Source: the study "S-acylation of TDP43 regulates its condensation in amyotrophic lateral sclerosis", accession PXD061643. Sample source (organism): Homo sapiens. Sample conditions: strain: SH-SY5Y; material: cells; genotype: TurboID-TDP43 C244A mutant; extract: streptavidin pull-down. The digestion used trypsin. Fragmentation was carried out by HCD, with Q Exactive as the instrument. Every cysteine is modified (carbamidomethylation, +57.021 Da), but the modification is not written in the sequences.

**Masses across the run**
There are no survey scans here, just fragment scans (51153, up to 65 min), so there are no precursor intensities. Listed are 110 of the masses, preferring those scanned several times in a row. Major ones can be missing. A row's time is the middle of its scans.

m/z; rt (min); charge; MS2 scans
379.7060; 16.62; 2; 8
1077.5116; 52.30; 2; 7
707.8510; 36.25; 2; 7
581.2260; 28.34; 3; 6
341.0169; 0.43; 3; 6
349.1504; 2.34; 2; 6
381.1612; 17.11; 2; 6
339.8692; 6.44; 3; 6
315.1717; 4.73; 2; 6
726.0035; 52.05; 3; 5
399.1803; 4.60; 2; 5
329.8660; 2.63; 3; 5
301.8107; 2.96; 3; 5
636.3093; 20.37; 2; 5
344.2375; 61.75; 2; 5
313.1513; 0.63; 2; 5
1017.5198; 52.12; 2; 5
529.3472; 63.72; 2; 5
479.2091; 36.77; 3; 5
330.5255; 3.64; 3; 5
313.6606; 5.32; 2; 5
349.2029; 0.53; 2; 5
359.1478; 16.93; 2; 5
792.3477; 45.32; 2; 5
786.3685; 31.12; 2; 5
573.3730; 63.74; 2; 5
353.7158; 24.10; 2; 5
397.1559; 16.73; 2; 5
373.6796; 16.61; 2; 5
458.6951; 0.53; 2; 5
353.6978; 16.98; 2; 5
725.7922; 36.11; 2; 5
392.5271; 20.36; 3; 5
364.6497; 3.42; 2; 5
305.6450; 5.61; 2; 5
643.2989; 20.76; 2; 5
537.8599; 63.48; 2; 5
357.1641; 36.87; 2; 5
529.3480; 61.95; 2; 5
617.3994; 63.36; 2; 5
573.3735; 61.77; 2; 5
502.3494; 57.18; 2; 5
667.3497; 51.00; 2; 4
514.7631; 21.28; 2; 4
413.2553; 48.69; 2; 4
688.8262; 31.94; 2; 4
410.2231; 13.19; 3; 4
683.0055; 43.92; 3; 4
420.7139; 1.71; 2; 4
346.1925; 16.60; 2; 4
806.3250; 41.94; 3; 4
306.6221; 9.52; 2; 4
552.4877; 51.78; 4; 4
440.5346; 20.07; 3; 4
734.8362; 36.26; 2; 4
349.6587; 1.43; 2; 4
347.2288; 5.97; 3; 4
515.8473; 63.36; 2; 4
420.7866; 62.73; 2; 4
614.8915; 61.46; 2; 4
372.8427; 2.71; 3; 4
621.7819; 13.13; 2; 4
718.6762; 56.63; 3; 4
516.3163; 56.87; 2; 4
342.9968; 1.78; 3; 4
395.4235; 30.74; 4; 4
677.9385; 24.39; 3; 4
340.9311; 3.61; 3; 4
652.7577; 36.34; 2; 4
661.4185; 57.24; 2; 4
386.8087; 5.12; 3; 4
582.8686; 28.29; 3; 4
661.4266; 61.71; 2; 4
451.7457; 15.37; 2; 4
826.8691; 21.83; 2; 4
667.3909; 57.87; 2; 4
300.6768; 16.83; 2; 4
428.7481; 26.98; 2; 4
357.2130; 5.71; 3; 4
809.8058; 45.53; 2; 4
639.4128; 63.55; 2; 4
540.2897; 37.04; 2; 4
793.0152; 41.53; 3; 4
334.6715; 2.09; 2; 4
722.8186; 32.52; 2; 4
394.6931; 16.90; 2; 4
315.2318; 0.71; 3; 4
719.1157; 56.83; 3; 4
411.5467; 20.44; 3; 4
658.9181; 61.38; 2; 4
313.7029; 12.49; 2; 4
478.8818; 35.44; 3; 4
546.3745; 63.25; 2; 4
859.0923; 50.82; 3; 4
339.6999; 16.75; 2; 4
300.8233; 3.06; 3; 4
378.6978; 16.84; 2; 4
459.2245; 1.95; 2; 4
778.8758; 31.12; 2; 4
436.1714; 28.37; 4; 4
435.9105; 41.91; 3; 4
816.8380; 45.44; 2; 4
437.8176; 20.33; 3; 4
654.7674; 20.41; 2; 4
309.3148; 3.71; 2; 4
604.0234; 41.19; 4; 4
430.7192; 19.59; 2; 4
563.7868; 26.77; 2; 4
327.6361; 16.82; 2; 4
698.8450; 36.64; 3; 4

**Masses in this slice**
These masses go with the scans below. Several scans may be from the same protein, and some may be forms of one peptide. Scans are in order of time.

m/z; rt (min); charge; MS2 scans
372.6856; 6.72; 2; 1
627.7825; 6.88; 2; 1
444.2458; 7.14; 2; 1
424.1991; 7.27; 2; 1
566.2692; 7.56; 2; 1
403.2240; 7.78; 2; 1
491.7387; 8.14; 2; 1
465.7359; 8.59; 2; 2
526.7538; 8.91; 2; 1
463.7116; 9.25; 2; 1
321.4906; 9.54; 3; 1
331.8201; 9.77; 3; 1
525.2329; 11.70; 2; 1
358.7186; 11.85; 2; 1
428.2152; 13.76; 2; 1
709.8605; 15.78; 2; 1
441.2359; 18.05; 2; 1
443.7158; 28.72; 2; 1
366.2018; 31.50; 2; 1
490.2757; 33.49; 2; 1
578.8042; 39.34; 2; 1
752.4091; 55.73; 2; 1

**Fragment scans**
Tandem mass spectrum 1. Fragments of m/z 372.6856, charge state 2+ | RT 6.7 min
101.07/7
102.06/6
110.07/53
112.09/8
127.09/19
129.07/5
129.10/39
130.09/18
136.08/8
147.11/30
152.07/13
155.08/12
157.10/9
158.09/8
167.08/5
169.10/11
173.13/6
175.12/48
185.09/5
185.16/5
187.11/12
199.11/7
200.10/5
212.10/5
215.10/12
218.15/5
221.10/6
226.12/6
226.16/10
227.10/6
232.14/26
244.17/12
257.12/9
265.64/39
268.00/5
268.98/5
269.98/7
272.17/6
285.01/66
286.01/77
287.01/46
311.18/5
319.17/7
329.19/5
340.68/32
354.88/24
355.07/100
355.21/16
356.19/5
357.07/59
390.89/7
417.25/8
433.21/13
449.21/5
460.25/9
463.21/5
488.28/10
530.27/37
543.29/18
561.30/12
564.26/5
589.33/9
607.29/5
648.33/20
What each peak is:
m/z 112.09: R-NH3 immonium
m/z 158.09: y1-NH3
m/z 175.12: y1
m/z 187.11: a2
m/z 215.10: b2
m/z 257.12: y5-NH3++
m/z 265.64: y5++
m/z 319.17: y3
m/z 433.21: y4
m/z 530.27: y5
Candidates, best first:
1. VDPNGSR 0.90

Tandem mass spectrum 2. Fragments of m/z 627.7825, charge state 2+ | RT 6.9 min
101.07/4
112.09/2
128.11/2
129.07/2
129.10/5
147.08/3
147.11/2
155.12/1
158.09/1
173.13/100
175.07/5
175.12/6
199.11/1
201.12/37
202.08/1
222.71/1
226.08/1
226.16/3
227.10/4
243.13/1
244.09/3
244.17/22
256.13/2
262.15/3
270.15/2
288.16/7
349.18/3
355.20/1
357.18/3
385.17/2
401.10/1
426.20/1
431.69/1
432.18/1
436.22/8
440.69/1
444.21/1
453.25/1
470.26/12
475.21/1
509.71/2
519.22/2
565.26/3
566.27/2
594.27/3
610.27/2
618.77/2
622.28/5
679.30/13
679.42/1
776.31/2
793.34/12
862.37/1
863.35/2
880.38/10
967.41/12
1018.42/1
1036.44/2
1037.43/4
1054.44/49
What each peak is:
m/z 112.09: R-NH3 immonium
m/z 147.08: SS-CO internal
m/z 158.09: y1-NH3
m/z 173.13: a2
m/z 175.07: SS internal
m/z 175.12: y1
m/z 201.12: b2
m/z 202.08: SN internal
m/z 226.08: GGE-H2O internal
m/z 244.09: GGE internal
m/z 262.15: y2
m/z 270.15: b3-H2O
m/z 288.16: b3
m/z 349.18: y3
m/z 357.18: b4-H2O
m/z 431.69: y9-H2O++
m/z 432.18: y9-NH3++
m/z 436.22: y4
m/z 440.69: y9++
m/z 444.21: b5-H2O
m/z 475.21: y10-H2O++
m/z 565.26: y5
m/z 618.77: precursor-H2O++
m/z 622.28: y6
m/z 679.30: y7
m/z 776.31: y8-NH3
m/z 793.34: y8
m/z 862.37: y9-H2O
m/z 863.35: y9-NH3
m/z 880.38: y9
m/z 967.41: y10
m/z 1036.44: y11-H2O
m/z 1054.44: y11
Candidates, best first:
1. TVSSSNGGESSSR 0.99

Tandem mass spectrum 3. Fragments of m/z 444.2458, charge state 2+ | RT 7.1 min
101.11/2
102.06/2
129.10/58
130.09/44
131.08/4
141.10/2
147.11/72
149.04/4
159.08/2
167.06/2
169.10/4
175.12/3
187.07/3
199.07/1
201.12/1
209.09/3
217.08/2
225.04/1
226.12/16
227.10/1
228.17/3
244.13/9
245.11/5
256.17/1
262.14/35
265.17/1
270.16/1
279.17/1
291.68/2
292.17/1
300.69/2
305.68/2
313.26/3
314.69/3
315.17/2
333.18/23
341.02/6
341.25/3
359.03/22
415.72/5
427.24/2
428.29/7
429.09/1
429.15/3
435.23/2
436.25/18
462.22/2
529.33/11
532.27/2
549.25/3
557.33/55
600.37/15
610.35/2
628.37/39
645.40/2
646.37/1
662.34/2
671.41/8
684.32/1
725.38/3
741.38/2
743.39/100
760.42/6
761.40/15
What each peak is:
m/z 101.11: a1
m/z 129.10: y1-H2O
m/z 130.09: y1-NH3
m/z 147.11: y1
m/z 244.13: y2-H2O
m/z 245.11: y2-NH3
m/z 262.14: y2
m/z 315.17: y3-H2O
m/z 333.18: y3
m/z 549.25: y5
m/z 662.34: y6
m/z 741.38: b7
Candidates, best first:
1. KPITDADK 0.98

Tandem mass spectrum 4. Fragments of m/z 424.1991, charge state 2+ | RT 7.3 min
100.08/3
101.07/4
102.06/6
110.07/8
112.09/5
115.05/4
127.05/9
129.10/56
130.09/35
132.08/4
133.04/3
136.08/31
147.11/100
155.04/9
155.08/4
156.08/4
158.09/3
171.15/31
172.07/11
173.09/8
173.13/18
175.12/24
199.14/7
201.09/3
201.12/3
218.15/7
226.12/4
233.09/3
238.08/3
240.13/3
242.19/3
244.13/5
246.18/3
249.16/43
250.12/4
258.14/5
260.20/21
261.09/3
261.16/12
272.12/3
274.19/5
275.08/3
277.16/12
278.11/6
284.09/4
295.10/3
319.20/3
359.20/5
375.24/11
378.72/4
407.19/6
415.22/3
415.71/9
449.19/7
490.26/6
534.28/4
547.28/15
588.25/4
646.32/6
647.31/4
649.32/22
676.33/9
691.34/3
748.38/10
What each peak is:
m/z 102.06: E immonium
m/z 112.09: R-NH3 immonium
m/z 155.04: b2-NH3
m/z 158.09: y1-NH3
m/z 172.07: b2
m/z 175.12: y1
m/z 274.19: y2
m/z 284.09: b3-NH3
m/z 375.24: y3
m/z 490.26: y4
m/z 547.28: y5
m/z 676.33: y6
Candidates, best first:
1. GNEGDTVR 0.90

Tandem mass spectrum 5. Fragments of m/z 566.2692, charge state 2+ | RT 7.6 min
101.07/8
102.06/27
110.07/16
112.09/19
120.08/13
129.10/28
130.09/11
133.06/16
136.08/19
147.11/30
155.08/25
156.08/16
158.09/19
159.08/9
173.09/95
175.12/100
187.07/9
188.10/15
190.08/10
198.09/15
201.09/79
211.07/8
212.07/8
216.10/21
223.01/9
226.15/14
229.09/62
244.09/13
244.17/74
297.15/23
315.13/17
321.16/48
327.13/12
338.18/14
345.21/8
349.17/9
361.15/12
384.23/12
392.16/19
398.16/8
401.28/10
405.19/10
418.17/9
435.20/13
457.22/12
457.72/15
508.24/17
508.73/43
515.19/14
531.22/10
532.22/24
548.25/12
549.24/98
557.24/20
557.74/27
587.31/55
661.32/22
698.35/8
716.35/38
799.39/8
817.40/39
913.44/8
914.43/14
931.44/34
What each peak is:
m/z 101.07: Q immonium
m/z 102.06: E immonium
m/z 129.10: y1-H2O
m/z 130.09: y1-NH3
m/z 147.11: y1
m/z 173.09: a2
m/z 201.09: b2
m/z 226.15: y2-H2O
m/z 244.17: y2
m/z 315.13: b3
m/z 345.21: y3
m/z 384.23: y4-H2O
m/z 398.16: b4-H2O
m/z 457.22: y9-H2O++
m/z 457.72: y9-NH3++
m/z 587.31: y6
m/z 698.35: y7-H2O
m/z 716.35: y7
m/z 799.39: y8-H2O
m/z 817.40: y8
m/z 913.44: y9-H2O
m/z 914.43: y9-NH3
m/z 931.44: y9
Candidates, best first:
1. AENTEGQGTPK 0.99

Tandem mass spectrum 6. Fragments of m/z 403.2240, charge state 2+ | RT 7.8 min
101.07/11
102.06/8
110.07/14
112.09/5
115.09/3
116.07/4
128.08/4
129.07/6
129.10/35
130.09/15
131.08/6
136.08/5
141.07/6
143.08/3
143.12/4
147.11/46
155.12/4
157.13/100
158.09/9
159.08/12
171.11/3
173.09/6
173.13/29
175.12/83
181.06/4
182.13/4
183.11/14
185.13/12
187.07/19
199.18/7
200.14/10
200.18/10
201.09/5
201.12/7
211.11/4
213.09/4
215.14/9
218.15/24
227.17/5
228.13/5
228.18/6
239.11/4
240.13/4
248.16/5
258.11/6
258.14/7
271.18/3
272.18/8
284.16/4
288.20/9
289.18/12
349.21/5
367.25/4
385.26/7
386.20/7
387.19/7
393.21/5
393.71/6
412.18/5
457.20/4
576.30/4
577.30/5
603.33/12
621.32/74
What each peak is:
m/z 101.07: Q immonium
m/z 129.10: y1-H2O
m/z 130.09: y1-NH3
m/z 147.11: y1
m/z 157.13: a2
m/z 185.13: b2
m/z 240.13: IGS-H2O internal
m/z 248.16: y2
m/z 258.14: IGS internal
m/z 349.21: y3
m/z 386.20: IGSQ internal
m/z 621.32: y6
Candidates, best first:
1. AIGSQTTK 0.95

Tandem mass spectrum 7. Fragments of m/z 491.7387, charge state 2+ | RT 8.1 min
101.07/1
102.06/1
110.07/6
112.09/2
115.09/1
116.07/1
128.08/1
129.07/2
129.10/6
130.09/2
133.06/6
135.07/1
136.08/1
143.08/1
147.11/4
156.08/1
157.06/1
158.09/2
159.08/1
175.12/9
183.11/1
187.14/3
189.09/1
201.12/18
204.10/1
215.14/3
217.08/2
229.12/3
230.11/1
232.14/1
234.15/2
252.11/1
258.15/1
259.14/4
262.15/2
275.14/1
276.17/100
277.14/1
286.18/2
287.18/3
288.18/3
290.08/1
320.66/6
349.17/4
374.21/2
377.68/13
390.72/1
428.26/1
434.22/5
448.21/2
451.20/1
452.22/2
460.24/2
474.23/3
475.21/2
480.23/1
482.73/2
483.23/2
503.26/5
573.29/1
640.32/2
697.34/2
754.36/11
What each peak is:
m/z 101.07: Q immonium
m/z 102.06: E immonium
m/z 110.07: H immonium
m/z 112.09: R-NH3 immonium
m/z 158.09: y1-NH3
m/z 175.12: y1
m/z 201.12: a2
m/z 229.12: b2
m/z 252.11: GGH internal
m/z 320.66: y5++
m/z 349.17: y6++
m/z 374.21: y3
m/z 377.68: y7++
m/z 434.22: y8++
m/z 482.73: precursor-H2O++
m/z 483.23: precursor-NH3++
m/z 503.26: y4
m/z 640.32: y5
m/z 697.34: y6
m/z 754.36: y7
Candidates, best first:
1. DLGGHEQAR 0.99

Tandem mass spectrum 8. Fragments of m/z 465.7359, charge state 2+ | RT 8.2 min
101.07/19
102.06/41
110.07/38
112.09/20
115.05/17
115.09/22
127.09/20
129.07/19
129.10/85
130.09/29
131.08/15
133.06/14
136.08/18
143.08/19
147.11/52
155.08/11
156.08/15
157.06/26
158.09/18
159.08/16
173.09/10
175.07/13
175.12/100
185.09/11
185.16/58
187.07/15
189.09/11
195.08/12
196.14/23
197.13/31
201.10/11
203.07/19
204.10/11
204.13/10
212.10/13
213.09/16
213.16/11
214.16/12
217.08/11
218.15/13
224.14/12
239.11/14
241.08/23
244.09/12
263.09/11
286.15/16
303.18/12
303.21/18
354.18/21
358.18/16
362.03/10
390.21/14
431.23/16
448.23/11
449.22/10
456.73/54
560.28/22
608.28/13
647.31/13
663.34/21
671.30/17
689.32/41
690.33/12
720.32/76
What each peak is:
m/z 101.07: a1
m/z 102.06: E immonium
m/z 112.09: R-NH3 immonium
m/z 158.09: y1-NH3
m/z 175.12: y1
m/z 214.16: a2
m/z 224.14: b2-H2O
m/z 286.15: y2-NH3
m/z 303.18: y2
m/z 431.23: y3
m/z 456.73: precursor-H2O++
m/z 560.28: y4
m/z 671.30: y5-H2O
m/z 689.32: y5
Candidates, best first:
1. QLEEQQR 0.98

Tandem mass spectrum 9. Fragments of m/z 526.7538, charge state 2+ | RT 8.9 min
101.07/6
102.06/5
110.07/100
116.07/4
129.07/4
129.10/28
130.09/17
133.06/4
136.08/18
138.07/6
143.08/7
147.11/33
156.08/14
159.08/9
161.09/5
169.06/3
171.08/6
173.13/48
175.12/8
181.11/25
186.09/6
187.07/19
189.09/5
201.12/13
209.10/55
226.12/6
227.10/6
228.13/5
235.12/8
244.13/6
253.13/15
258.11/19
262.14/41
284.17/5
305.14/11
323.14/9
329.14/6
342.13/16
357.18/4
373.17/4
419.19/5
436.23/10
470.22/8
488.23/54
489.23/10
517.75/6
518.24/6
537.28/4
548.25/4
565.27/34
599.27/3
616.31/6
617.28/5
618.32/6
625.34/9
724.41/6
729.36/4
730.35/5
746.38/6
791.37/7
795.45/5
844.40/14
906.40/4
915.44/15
What each peak is:
m/z 102.06: E immonium
m/z 110.07: H immonium
m/z 129.10: y1-H2O
m/z 130.09: y1-NH3
m/z 147.11: y1
m/z 181.11: a2
m/z 186.09: AN internal
m/z 209.10: b2
m/z 227.10: EP internal
m/z 228.13: NL internal
m/z 244.13: y2-H2O
m/z 262.14: y2
m/z 305.14: b3-H2O
m/z 323.14: b3
m/z 342.13: PED internal
m/z 357.18: y6-NH3++
m/z 373.17: y3-H2O
m/z 436.23: b4
m/z 470.22: y4-H2O
m/z 488.23: y4
m/z 517.75: precursor-H2O++
m/z 518.24: precursor-NH3++
m/z 537.28: a5
m/z 548.25: b5-NH3
m/z 565.27: b5
m/z 599.27: y5-H2O
m/z 617.28: y5
m/z 730.35: y6
m/z 791.37: b7
m/z 844.40: y7
m/z 906.40: b8
m/z 915.44: y8
Candidates, best first:
1. HANLEPEDK 0.99

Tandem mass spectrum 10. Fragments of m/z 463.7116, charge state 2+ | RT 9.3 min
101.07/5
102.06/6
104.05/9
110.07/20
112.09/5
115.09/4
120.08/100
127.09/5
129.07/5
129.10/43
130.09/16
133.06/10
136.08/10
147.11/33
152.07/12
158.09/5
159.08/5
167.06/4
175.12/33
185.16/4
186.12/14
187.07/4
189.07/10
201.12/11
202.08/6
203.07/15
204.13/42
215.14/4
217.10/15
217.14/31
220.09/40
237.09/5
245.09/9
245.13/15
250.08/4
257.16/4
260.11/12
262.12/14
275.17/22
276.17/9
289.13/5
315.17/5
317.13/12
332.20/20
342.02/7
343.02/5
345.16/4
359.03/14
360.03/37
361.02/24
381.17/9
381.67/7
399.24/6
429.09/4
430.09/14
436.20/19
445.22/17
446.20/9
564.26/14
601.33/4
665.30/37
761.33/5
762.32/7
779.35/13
What each peak is:
m/z 101.07: Q immonium
m/z 112.09: R-NH3 immonium
m/z 120.08: F immonium
m/z 158.09: y1-NH3
m/z 175.12: y1
m/z 245.09: b2-NH3
m/z 262.12: b2
m/z 276.17: y2
m/z 345.16: b3-H2O
m/z 381.17: y6-H2O++
m/z 436.20: y3
m/z 564.26: y4
m/z 665.30: y5
m/z 761.33: y6-H2O
m/z 762.32: y6-NH3
m/z 779.35: y6
Candidates, best first:
1. FNTQCTR 0.99

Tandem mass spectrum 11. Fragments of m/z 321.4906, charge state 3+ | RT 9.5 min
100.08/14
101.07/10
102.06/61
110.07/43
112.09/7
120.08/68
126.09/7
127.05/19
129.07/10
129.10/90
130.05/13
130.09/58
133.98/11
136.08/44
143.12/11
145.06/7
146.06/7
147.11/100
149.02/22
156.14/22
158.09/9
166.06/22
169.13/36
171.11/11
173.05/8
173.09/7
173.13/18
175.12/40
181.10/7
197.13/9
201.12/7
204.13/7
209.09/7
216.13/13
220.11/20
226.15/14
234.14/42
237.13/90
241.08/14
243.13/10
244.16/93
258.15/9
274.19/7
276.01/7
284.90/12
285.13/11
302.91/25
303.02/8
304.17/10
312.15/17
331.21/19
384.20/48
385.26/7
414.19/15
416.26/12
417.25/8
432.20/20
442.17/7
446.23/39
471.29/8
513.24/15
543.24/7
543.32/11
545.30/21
What each peak is:
m/z 102.06: E immonium
m/z 110.07: H immonium
m/z 120.08: F immonium
m/z 129.10: y1-H2O
m/z 130.09: y1-NH3
m/z 147.11: y1
m/z 216.13: y2-H2O
m/z 234.14: y2
m/z 237.13: b2
m/z 384.20: b3
m/z 513.24: b4
Candidates, best first:
1. VHFEESSK 0.99

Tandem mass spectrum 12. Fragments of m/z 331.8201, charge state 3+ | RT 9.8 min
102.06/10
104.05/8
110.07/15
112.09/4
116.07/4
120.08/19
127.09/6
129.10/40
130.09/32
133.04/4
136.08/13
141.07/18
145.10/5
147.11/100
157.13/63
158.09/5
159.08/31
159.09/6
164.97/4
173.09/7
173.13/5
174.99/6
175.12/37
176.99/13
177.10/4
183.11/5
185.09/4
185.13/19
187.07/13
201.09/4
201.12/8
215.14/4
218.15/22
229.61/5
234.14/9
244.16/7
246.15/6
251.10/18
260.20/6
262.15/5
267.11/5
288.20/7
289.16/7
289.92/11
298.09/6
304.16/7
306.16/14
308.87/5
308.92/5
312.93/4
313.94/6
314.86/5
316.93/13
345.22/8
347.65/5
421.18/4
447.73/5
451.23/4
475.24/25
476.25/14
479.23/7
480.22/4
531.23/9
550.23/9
What each peak is:
m/z 110.07: H immonium
m/z 129.10: y1-H2O
m/z 130.09: y1-NH3
m/z 133.04: C(cam) immonium
m/z 136.08: Y immonium
m/z 147.11: y1
m/z 157.13: a2
m/z 177.10: y3-H2O++
m/z 185.13: b2
m/z 234.14: y2
m/z 347.65: y5++
m/z 531.23: y4
Candidates, best first:
1. ALDYCHSK 0.98

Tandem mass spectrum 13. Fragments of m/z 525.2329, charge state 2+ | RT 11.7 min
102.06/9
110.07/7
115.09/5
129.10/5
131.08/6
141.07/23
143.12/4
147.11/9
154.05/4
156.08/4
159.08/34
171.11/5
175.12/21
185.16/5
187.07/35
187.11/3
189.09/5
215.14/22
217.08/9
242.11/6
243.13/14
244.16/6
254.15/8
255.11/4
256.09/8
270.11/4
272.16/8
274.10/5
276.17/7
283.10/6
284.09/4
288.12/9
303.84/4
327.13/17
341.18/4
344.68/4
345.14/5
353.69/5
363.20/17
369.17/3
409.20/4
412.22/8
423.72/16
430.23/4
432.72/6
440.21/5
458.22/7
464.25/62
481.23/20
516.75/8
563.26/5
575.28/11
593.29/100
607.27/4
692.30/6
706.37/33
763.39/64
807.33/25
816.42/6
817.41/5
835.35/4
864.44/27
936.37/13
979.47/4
What each peak is:
m/z 102.06: E immonium
m/z 175.12: y1
m/z 215.14: a2
m/z 243.13: b2
m/z 563.26: y4
m/z 692.30: y5
m/z 807.33: y6
m/z 936.37: y7
Candidates, best first:
1. IEDEECVR 0.90
Probable second peptide in the scan: ADTGLETSTR, 2+, precursor 525.76. Ions: b2 187.07, y2 276.17, b3 288.12, b4 345.14, y3 363.20, b5 458.22, y4 464.25, y5 593.29, y6 706.37, y7 763.39, y8 864.44, y9 979.47

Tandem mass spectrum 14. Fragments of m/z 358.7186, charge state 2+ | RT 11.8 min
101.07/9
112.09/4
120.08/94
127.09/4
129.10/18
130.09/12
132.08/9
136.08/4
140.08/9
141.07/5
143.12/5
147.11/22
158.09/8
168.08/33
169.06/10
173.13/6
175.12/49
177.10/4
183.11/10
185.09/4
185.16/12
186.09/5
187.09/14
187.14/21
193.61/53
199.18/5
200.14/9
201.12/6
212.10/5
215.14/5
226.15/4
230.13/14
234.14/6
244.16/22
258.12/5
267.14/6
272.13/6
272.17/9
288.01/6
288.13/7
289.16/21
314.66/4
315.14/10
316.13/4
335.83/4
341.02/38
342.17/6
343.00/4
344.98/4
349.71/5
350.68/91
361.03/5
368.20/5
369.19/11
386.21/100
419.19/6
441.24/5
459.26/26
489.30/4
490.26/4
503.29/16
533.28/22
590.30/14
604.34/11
What each peak is:
m/z 101.07: a1
m/z 129.10: y1-H2O
m/z 130.09: y1-NH3
m/z 147.11: y1
m/z 200.14: a2
m/z 201.12: y4-NH3++
m/z 234.14: y2
m/z 349.71: precursor-H2O++
m/z 489.30: y5
Candidates, best first:
1. QVAALSK 0.90

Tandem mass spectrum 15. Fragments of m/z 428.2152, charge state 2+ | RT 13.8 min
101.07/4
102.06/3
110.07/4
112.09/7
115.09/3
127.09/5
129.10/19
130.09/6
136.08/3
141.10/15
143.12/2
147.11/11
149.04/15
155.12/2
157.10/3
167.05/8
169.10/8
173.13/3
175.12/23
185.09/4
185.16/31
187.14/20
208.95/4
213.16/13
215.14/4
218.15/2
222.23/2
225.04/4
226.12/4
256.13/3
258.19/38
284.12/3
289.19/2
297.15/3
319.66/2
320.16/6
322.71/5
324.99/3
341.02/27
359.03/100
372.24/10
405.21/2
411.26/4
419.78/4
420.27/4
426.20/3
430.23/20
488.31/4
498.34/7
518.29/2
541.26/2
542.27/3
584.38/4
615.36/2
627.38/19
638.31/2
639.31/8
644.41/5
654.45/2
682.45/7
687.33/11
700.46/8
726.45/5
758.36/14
What each peak is:
m/z 102.06: E immonium
m/z 129.10: y1-H2O
m/z 130.09: y1-NH3
m/z 141.10: a2
m/z 147.11: y1
m/z 169.10: b2
m/z 226.12: b3
m/z 297.15: b4
m/z 426.20: b5
m/z 430.23: y4
m/z 541.26: y5-H2O
m/z 687.33: y7
m/z 758.36: y8
Candidates, best first:
1. PAGAEPGEK 0.99

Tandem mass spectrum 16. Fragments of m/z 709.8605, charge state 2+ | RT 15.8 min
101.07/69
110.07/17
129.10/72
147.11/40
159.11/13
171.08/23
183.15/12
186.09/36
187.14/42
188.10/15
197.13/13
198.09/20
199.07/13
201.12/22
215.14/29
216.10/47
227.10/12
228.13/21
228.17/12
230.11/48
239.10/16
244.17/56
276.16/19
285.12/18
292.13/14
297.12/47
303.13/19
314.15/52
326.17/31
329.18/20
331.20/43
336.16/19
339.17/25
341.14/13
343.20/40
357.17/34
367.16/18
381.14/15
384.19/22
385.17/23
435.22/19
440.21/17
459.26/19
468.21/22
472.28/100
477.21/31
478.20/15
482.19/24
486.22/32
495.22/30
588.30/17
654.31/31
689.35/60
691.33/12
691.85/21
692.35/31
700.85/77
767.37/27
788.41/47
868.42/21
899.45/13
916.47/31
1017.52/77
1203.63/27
What each peak is:
m/z 101.07: a1
m/z 129.10: y1-H2O
m/z 147.11: y1
m/z 188.10: a2
m/z 198.09: b2-H2O
m/z 199.07: b2-NH3
m/z 201.12: VT internal
m/z 216.10: b2
m/z 228.13: QV internal
m/z 230.11: TQ internal
m/z 244.17: y2
m/z 285.12: b3-H2O
m/z 303.13: b3
m/z 329.18: VTQ internal
m/z 331.20: y3
m/z 384.19: b4-H2O
m/z 385.17: b4-NH3
m/z 459.26: y4
m/z 486.22: b5-NH3
m/z 588.30: y5
m/z 689.35: y6
m/z 700.85: precursor-H2O++
m/z 788.41: y7
m/z 899.45: y8-NH3
m/z 916.47: y8
m/z 1017.52: y9
m/z 1203.63: y11
Candidates, best first:
1. QSSVTQVTEQSPK 0.99

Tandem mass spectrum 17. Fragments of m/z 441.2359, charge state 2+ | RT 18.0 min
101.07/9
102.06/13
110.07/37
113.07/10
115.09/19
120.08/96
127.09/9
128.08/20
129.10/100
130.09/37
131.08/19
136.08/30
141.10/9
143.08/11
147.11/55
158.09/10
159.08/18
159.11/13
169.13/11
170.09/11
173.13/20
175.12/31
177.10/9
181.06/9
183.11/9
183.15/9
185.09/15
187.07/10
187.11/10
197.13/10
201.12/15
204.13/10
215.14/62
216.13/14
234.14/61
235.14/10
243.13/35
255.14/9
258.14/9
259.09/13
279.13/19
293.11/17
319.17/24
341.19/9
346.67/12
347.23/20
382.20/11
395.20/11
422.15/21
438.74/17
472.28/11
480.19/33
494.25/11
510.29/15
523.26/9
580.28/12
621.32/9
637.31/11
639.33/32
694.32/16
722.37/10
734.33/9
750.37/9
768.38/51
What each peak is:
m/z 102.06: E immonium
m/z 129.10: y1-H2O
m/z 130.09: y1-NH3
m/z 136.08: Y immonium
m/z 147.11: y1
m/z 215.14: a2
m/z 216.13: y2-H2O
m/z 234.14: y2
m/z 243.13: b2
m/z 347.23: y3
m/z 422.15: EEY internal
m/z 510.29: y4
m/z 621.32: y5-H2O
m/z 639.33: y5
m/z 750.37: y6-H2O
m/z 768.38: y6
Candidates, best first:
1. IEEYISK 0.95
Probable second peptide in the scan: HGGGGGGFGGGGFGSR, 3+, precursor 440.87. Ions: y1 175.12, y3 319.17, b7 480.19, y5 523.26, y6 580.28, y8 694.32

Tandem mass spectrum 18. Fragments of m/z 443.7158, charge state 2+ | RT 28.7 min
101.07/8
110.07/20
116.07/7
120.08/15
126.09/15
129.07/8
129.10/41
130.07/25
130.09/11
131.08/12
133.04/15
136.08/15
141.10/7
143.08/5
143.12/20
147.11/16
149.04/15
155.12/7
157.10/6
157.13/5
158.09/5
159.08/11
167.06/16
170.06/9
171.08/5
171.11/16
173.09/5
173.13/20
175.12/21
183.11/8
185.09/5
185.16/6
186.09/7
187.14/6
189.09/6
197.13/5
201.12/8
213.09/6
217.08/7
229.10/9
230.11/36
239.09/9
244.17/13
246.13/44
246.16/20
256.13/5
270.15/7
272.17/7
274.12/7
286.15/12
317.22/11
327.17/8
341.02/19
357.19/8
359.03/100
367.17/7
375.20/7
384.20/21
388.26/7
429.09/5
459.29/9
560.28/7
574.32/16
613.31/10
What each peak is: none made
Candidates, best first: no confident match

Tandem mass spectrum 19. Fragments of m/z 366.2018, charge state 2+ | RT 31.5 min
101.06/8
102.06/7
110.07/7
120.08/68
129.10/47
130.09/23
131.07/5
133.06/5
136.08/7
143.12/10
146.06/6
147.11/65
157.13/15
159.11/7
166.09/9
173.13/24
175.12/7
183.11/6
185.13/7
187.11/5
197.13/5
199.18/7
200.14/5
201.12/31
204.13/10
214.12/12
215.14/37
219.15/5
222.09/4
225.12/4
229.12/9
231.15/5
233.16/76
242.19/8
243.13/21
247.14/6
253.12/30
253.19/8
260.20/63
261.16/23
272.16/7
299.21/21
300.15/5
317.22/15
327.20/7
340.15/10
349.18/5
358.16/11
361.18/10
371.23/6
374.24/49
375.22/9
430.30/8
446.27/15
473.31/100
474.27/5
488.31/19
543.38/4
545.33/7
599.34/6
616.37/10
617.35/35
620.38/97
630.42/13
What each peak is:
m/z 102.06: E immonium
m/z 129.10: y1-H2O
m/z 130.09: y1-NH3
m/z 147.11: y1
m/z 187.11: y2-NH3
m/z 201.12: a2
m/z 204.13: y2
m/z 229.12: b2
m/z 299.21: y3-H2O
m/z 300.15: LEG internal
m/z 317.22: y3
m/z 340.15: b3-H2O
m/z 358.16: b3
m/z 374.24: y4
m/z 599.34: y6-NH3
m/z 616.37: y6
Candidates, best first:
1. DLEGIGK 0.99

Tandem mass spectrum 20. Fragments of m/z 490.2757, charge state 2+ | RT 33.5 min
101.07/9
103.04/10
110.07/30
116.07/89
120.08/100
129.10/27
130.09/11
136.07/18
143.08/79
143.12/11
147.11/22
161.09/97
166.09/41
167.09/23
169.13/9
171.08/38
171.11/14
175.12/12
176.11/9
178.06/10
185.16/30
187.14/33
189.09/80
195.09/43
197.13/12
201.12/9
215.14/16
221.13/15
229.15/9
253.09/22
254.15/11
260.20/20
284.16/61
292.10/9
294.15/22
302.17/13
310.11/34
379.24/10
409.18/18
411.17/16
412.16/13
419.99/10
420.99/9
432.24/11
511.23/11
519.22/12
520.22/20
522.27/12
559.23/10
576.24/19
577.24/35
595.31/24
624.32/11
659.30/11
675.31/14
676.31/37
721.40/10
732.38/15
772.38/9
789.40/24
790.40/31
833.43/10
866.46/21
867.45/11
What each peak is:
m/z 129.10: y1-H2O
m/z 130.09: y1-NH3
m/z 136.07: Y immonium
m/z 143.12: a2
m/z 147.11: y1
m/z 171.11: b2
m/z 254.15: b3-H2O
m/z 260.20: y2
m/z 432.24: y4
m/z 595.31: y5
m/z 833.43: b8
m/z 866.46: y8
Candidates, best first:
1. IGTIYGDLK 0.90

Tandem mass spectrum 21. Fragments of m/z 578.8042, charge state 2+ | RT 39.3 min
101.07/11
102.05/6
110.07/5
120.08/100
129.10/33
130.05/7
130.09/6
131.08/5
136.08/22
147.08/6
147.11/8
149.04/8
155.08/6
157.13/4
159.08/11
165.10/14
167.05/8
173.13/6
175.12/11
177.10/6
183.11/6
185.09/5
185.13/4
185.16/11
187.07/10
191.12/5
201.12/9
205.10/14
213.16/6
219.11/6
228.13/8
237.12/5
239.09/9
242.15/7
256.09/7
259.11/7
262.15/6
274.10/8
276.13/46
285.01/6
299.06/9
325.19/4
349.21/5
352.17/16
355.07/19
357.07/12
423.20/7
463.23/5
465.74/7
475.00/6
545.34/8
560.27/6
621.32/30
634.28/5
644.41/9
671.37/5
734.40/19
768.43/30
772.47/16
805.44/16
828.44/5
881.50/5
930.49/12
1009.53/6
Against scan 6, this peptide measures about 351.16 Da heavier. The peaks in common include that scan's y1, y3 and y6.
What each peak is:
m/z 101.07: Q immonium
m/z 120.08: F immonium
m/z 129.10: y1-H2O
m/z 130.09: y1-NH3
m/z 147.11: y1
m/z 177.10: a2
m/z 205.10: b2
m/z 242.15: AIG internal
m/z 276.13: GFA internal
m/z 349.21: y3
m/z 352.17: b3
m/z 423.20: b4
m/z 621.32: y6
m/z 734.40: y7
m/z 805.44: y8
m/z 1009.53: y10
Candidates, best first:
1. FGFAIGSQTTK 0.99

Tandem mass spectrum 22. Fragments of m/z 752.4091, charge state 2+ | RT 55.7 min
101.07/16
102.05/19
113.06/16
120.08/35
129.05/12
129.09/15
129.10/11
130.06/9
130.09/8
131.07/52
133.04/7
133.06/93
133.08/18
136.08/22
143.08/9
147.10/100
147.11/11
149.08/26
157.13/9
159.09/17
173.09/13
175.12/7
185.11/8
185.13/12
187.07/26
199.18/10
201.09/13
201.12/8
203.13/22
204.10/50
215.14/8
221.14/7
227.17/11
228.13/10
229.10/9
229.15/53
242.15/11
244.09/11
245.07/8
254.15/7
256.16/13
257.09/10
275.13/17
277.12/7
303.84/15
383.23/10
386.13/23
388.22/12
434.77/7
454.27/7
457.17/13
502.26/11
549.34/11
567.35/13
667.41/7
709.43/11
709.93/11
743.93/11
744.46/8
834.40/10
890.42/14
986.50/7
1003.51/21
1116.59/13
What each peak is:
m/z 101.07: Q immonium
m/z 102.05: E immonium
m/z 120.08: F immonium
m/z 133.06: y1
m/z 187.07: y2-NH3
m/z 204.10: y2
m/z 256.16: LAA internal
m/z 275.13: y3
m/z 388.22: y4
m/z 890.42: b8
m/z 1003.51: b9
m/z 1116.59: b10
Candidates, best first:
1. VDQGTLFELILAAN 0.90

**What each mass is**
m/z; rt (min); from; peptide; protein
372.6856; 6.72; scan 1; VDPNGSR; DDB1
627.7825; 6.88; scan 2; TVSSSNGGESSSR; PCNP
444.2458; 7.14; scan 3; KPITDADK; DST
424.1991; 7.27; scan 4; GNEGDTVR; ZNF638
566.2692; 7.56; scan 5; AENTEGQGTPK; DNAJC17
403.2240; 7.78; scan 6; AIGSQTTK; PCNP
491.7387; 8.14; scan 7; DLGGHEQAR; SAR1A
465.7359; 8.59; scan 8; QLEEQQR; DNAJC17 (or a close relative)
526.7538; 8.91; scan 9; HANLEPEDK; RECQL
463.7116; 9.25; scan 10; FNTQCTR; ZC3H14
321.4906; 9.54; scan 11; VHFEESSK; XRCC6
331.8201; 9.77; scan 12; ALDYCHSK; CSNK2A2
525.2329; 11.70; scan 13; IEDEECVR; CDC73
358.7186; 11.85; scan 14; QVAALSK; FAM76B
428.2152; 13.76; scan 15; PAGAEPGEK; JPT2
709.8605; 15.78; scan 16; QSSVTQVTEQSPK; ZNF638
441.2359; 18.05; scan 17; IEEYISK; PRPF31 (or a close relative)
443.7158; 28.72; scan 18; unknown; -
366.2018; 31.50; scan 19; DLEGIGK; DST
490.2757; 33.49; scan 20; IGTIYGDLK; AARS1
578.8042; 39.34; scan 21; FGFAIGSQTTK; PCNP
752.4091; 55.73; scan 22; VDQGTLFELILAAN; SKP1

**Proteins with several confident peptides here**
- Scans 2, 6 and 21: 3 peptides of PEST proteolytic signal-containing nuclear protein (PCNP, Q8WW12). These scans cover residues 35-47 and 71-81 of its 178 residues.
- Scans 3 and 19: 2 peptides of Dystonin (DST, Q03001). These scans cover residues 1284-1290 and 7270-7277 of its 7570 residues.
- Scans 4 and 16: 2 peptides of Zinc finger protein 638 (ZNF638, Q14966). These scans cover residues 118-130 and 1709-1716 of its 1978 residues.
- Scans 5 and 8: 2 peptides of DnaJ homolog subfamily C member 17 (DNAJC17, Q9NVM6). These scans cover residues 138-144 and 162-172 of its 304 residues. 1 of the peptides could also come from a close relative.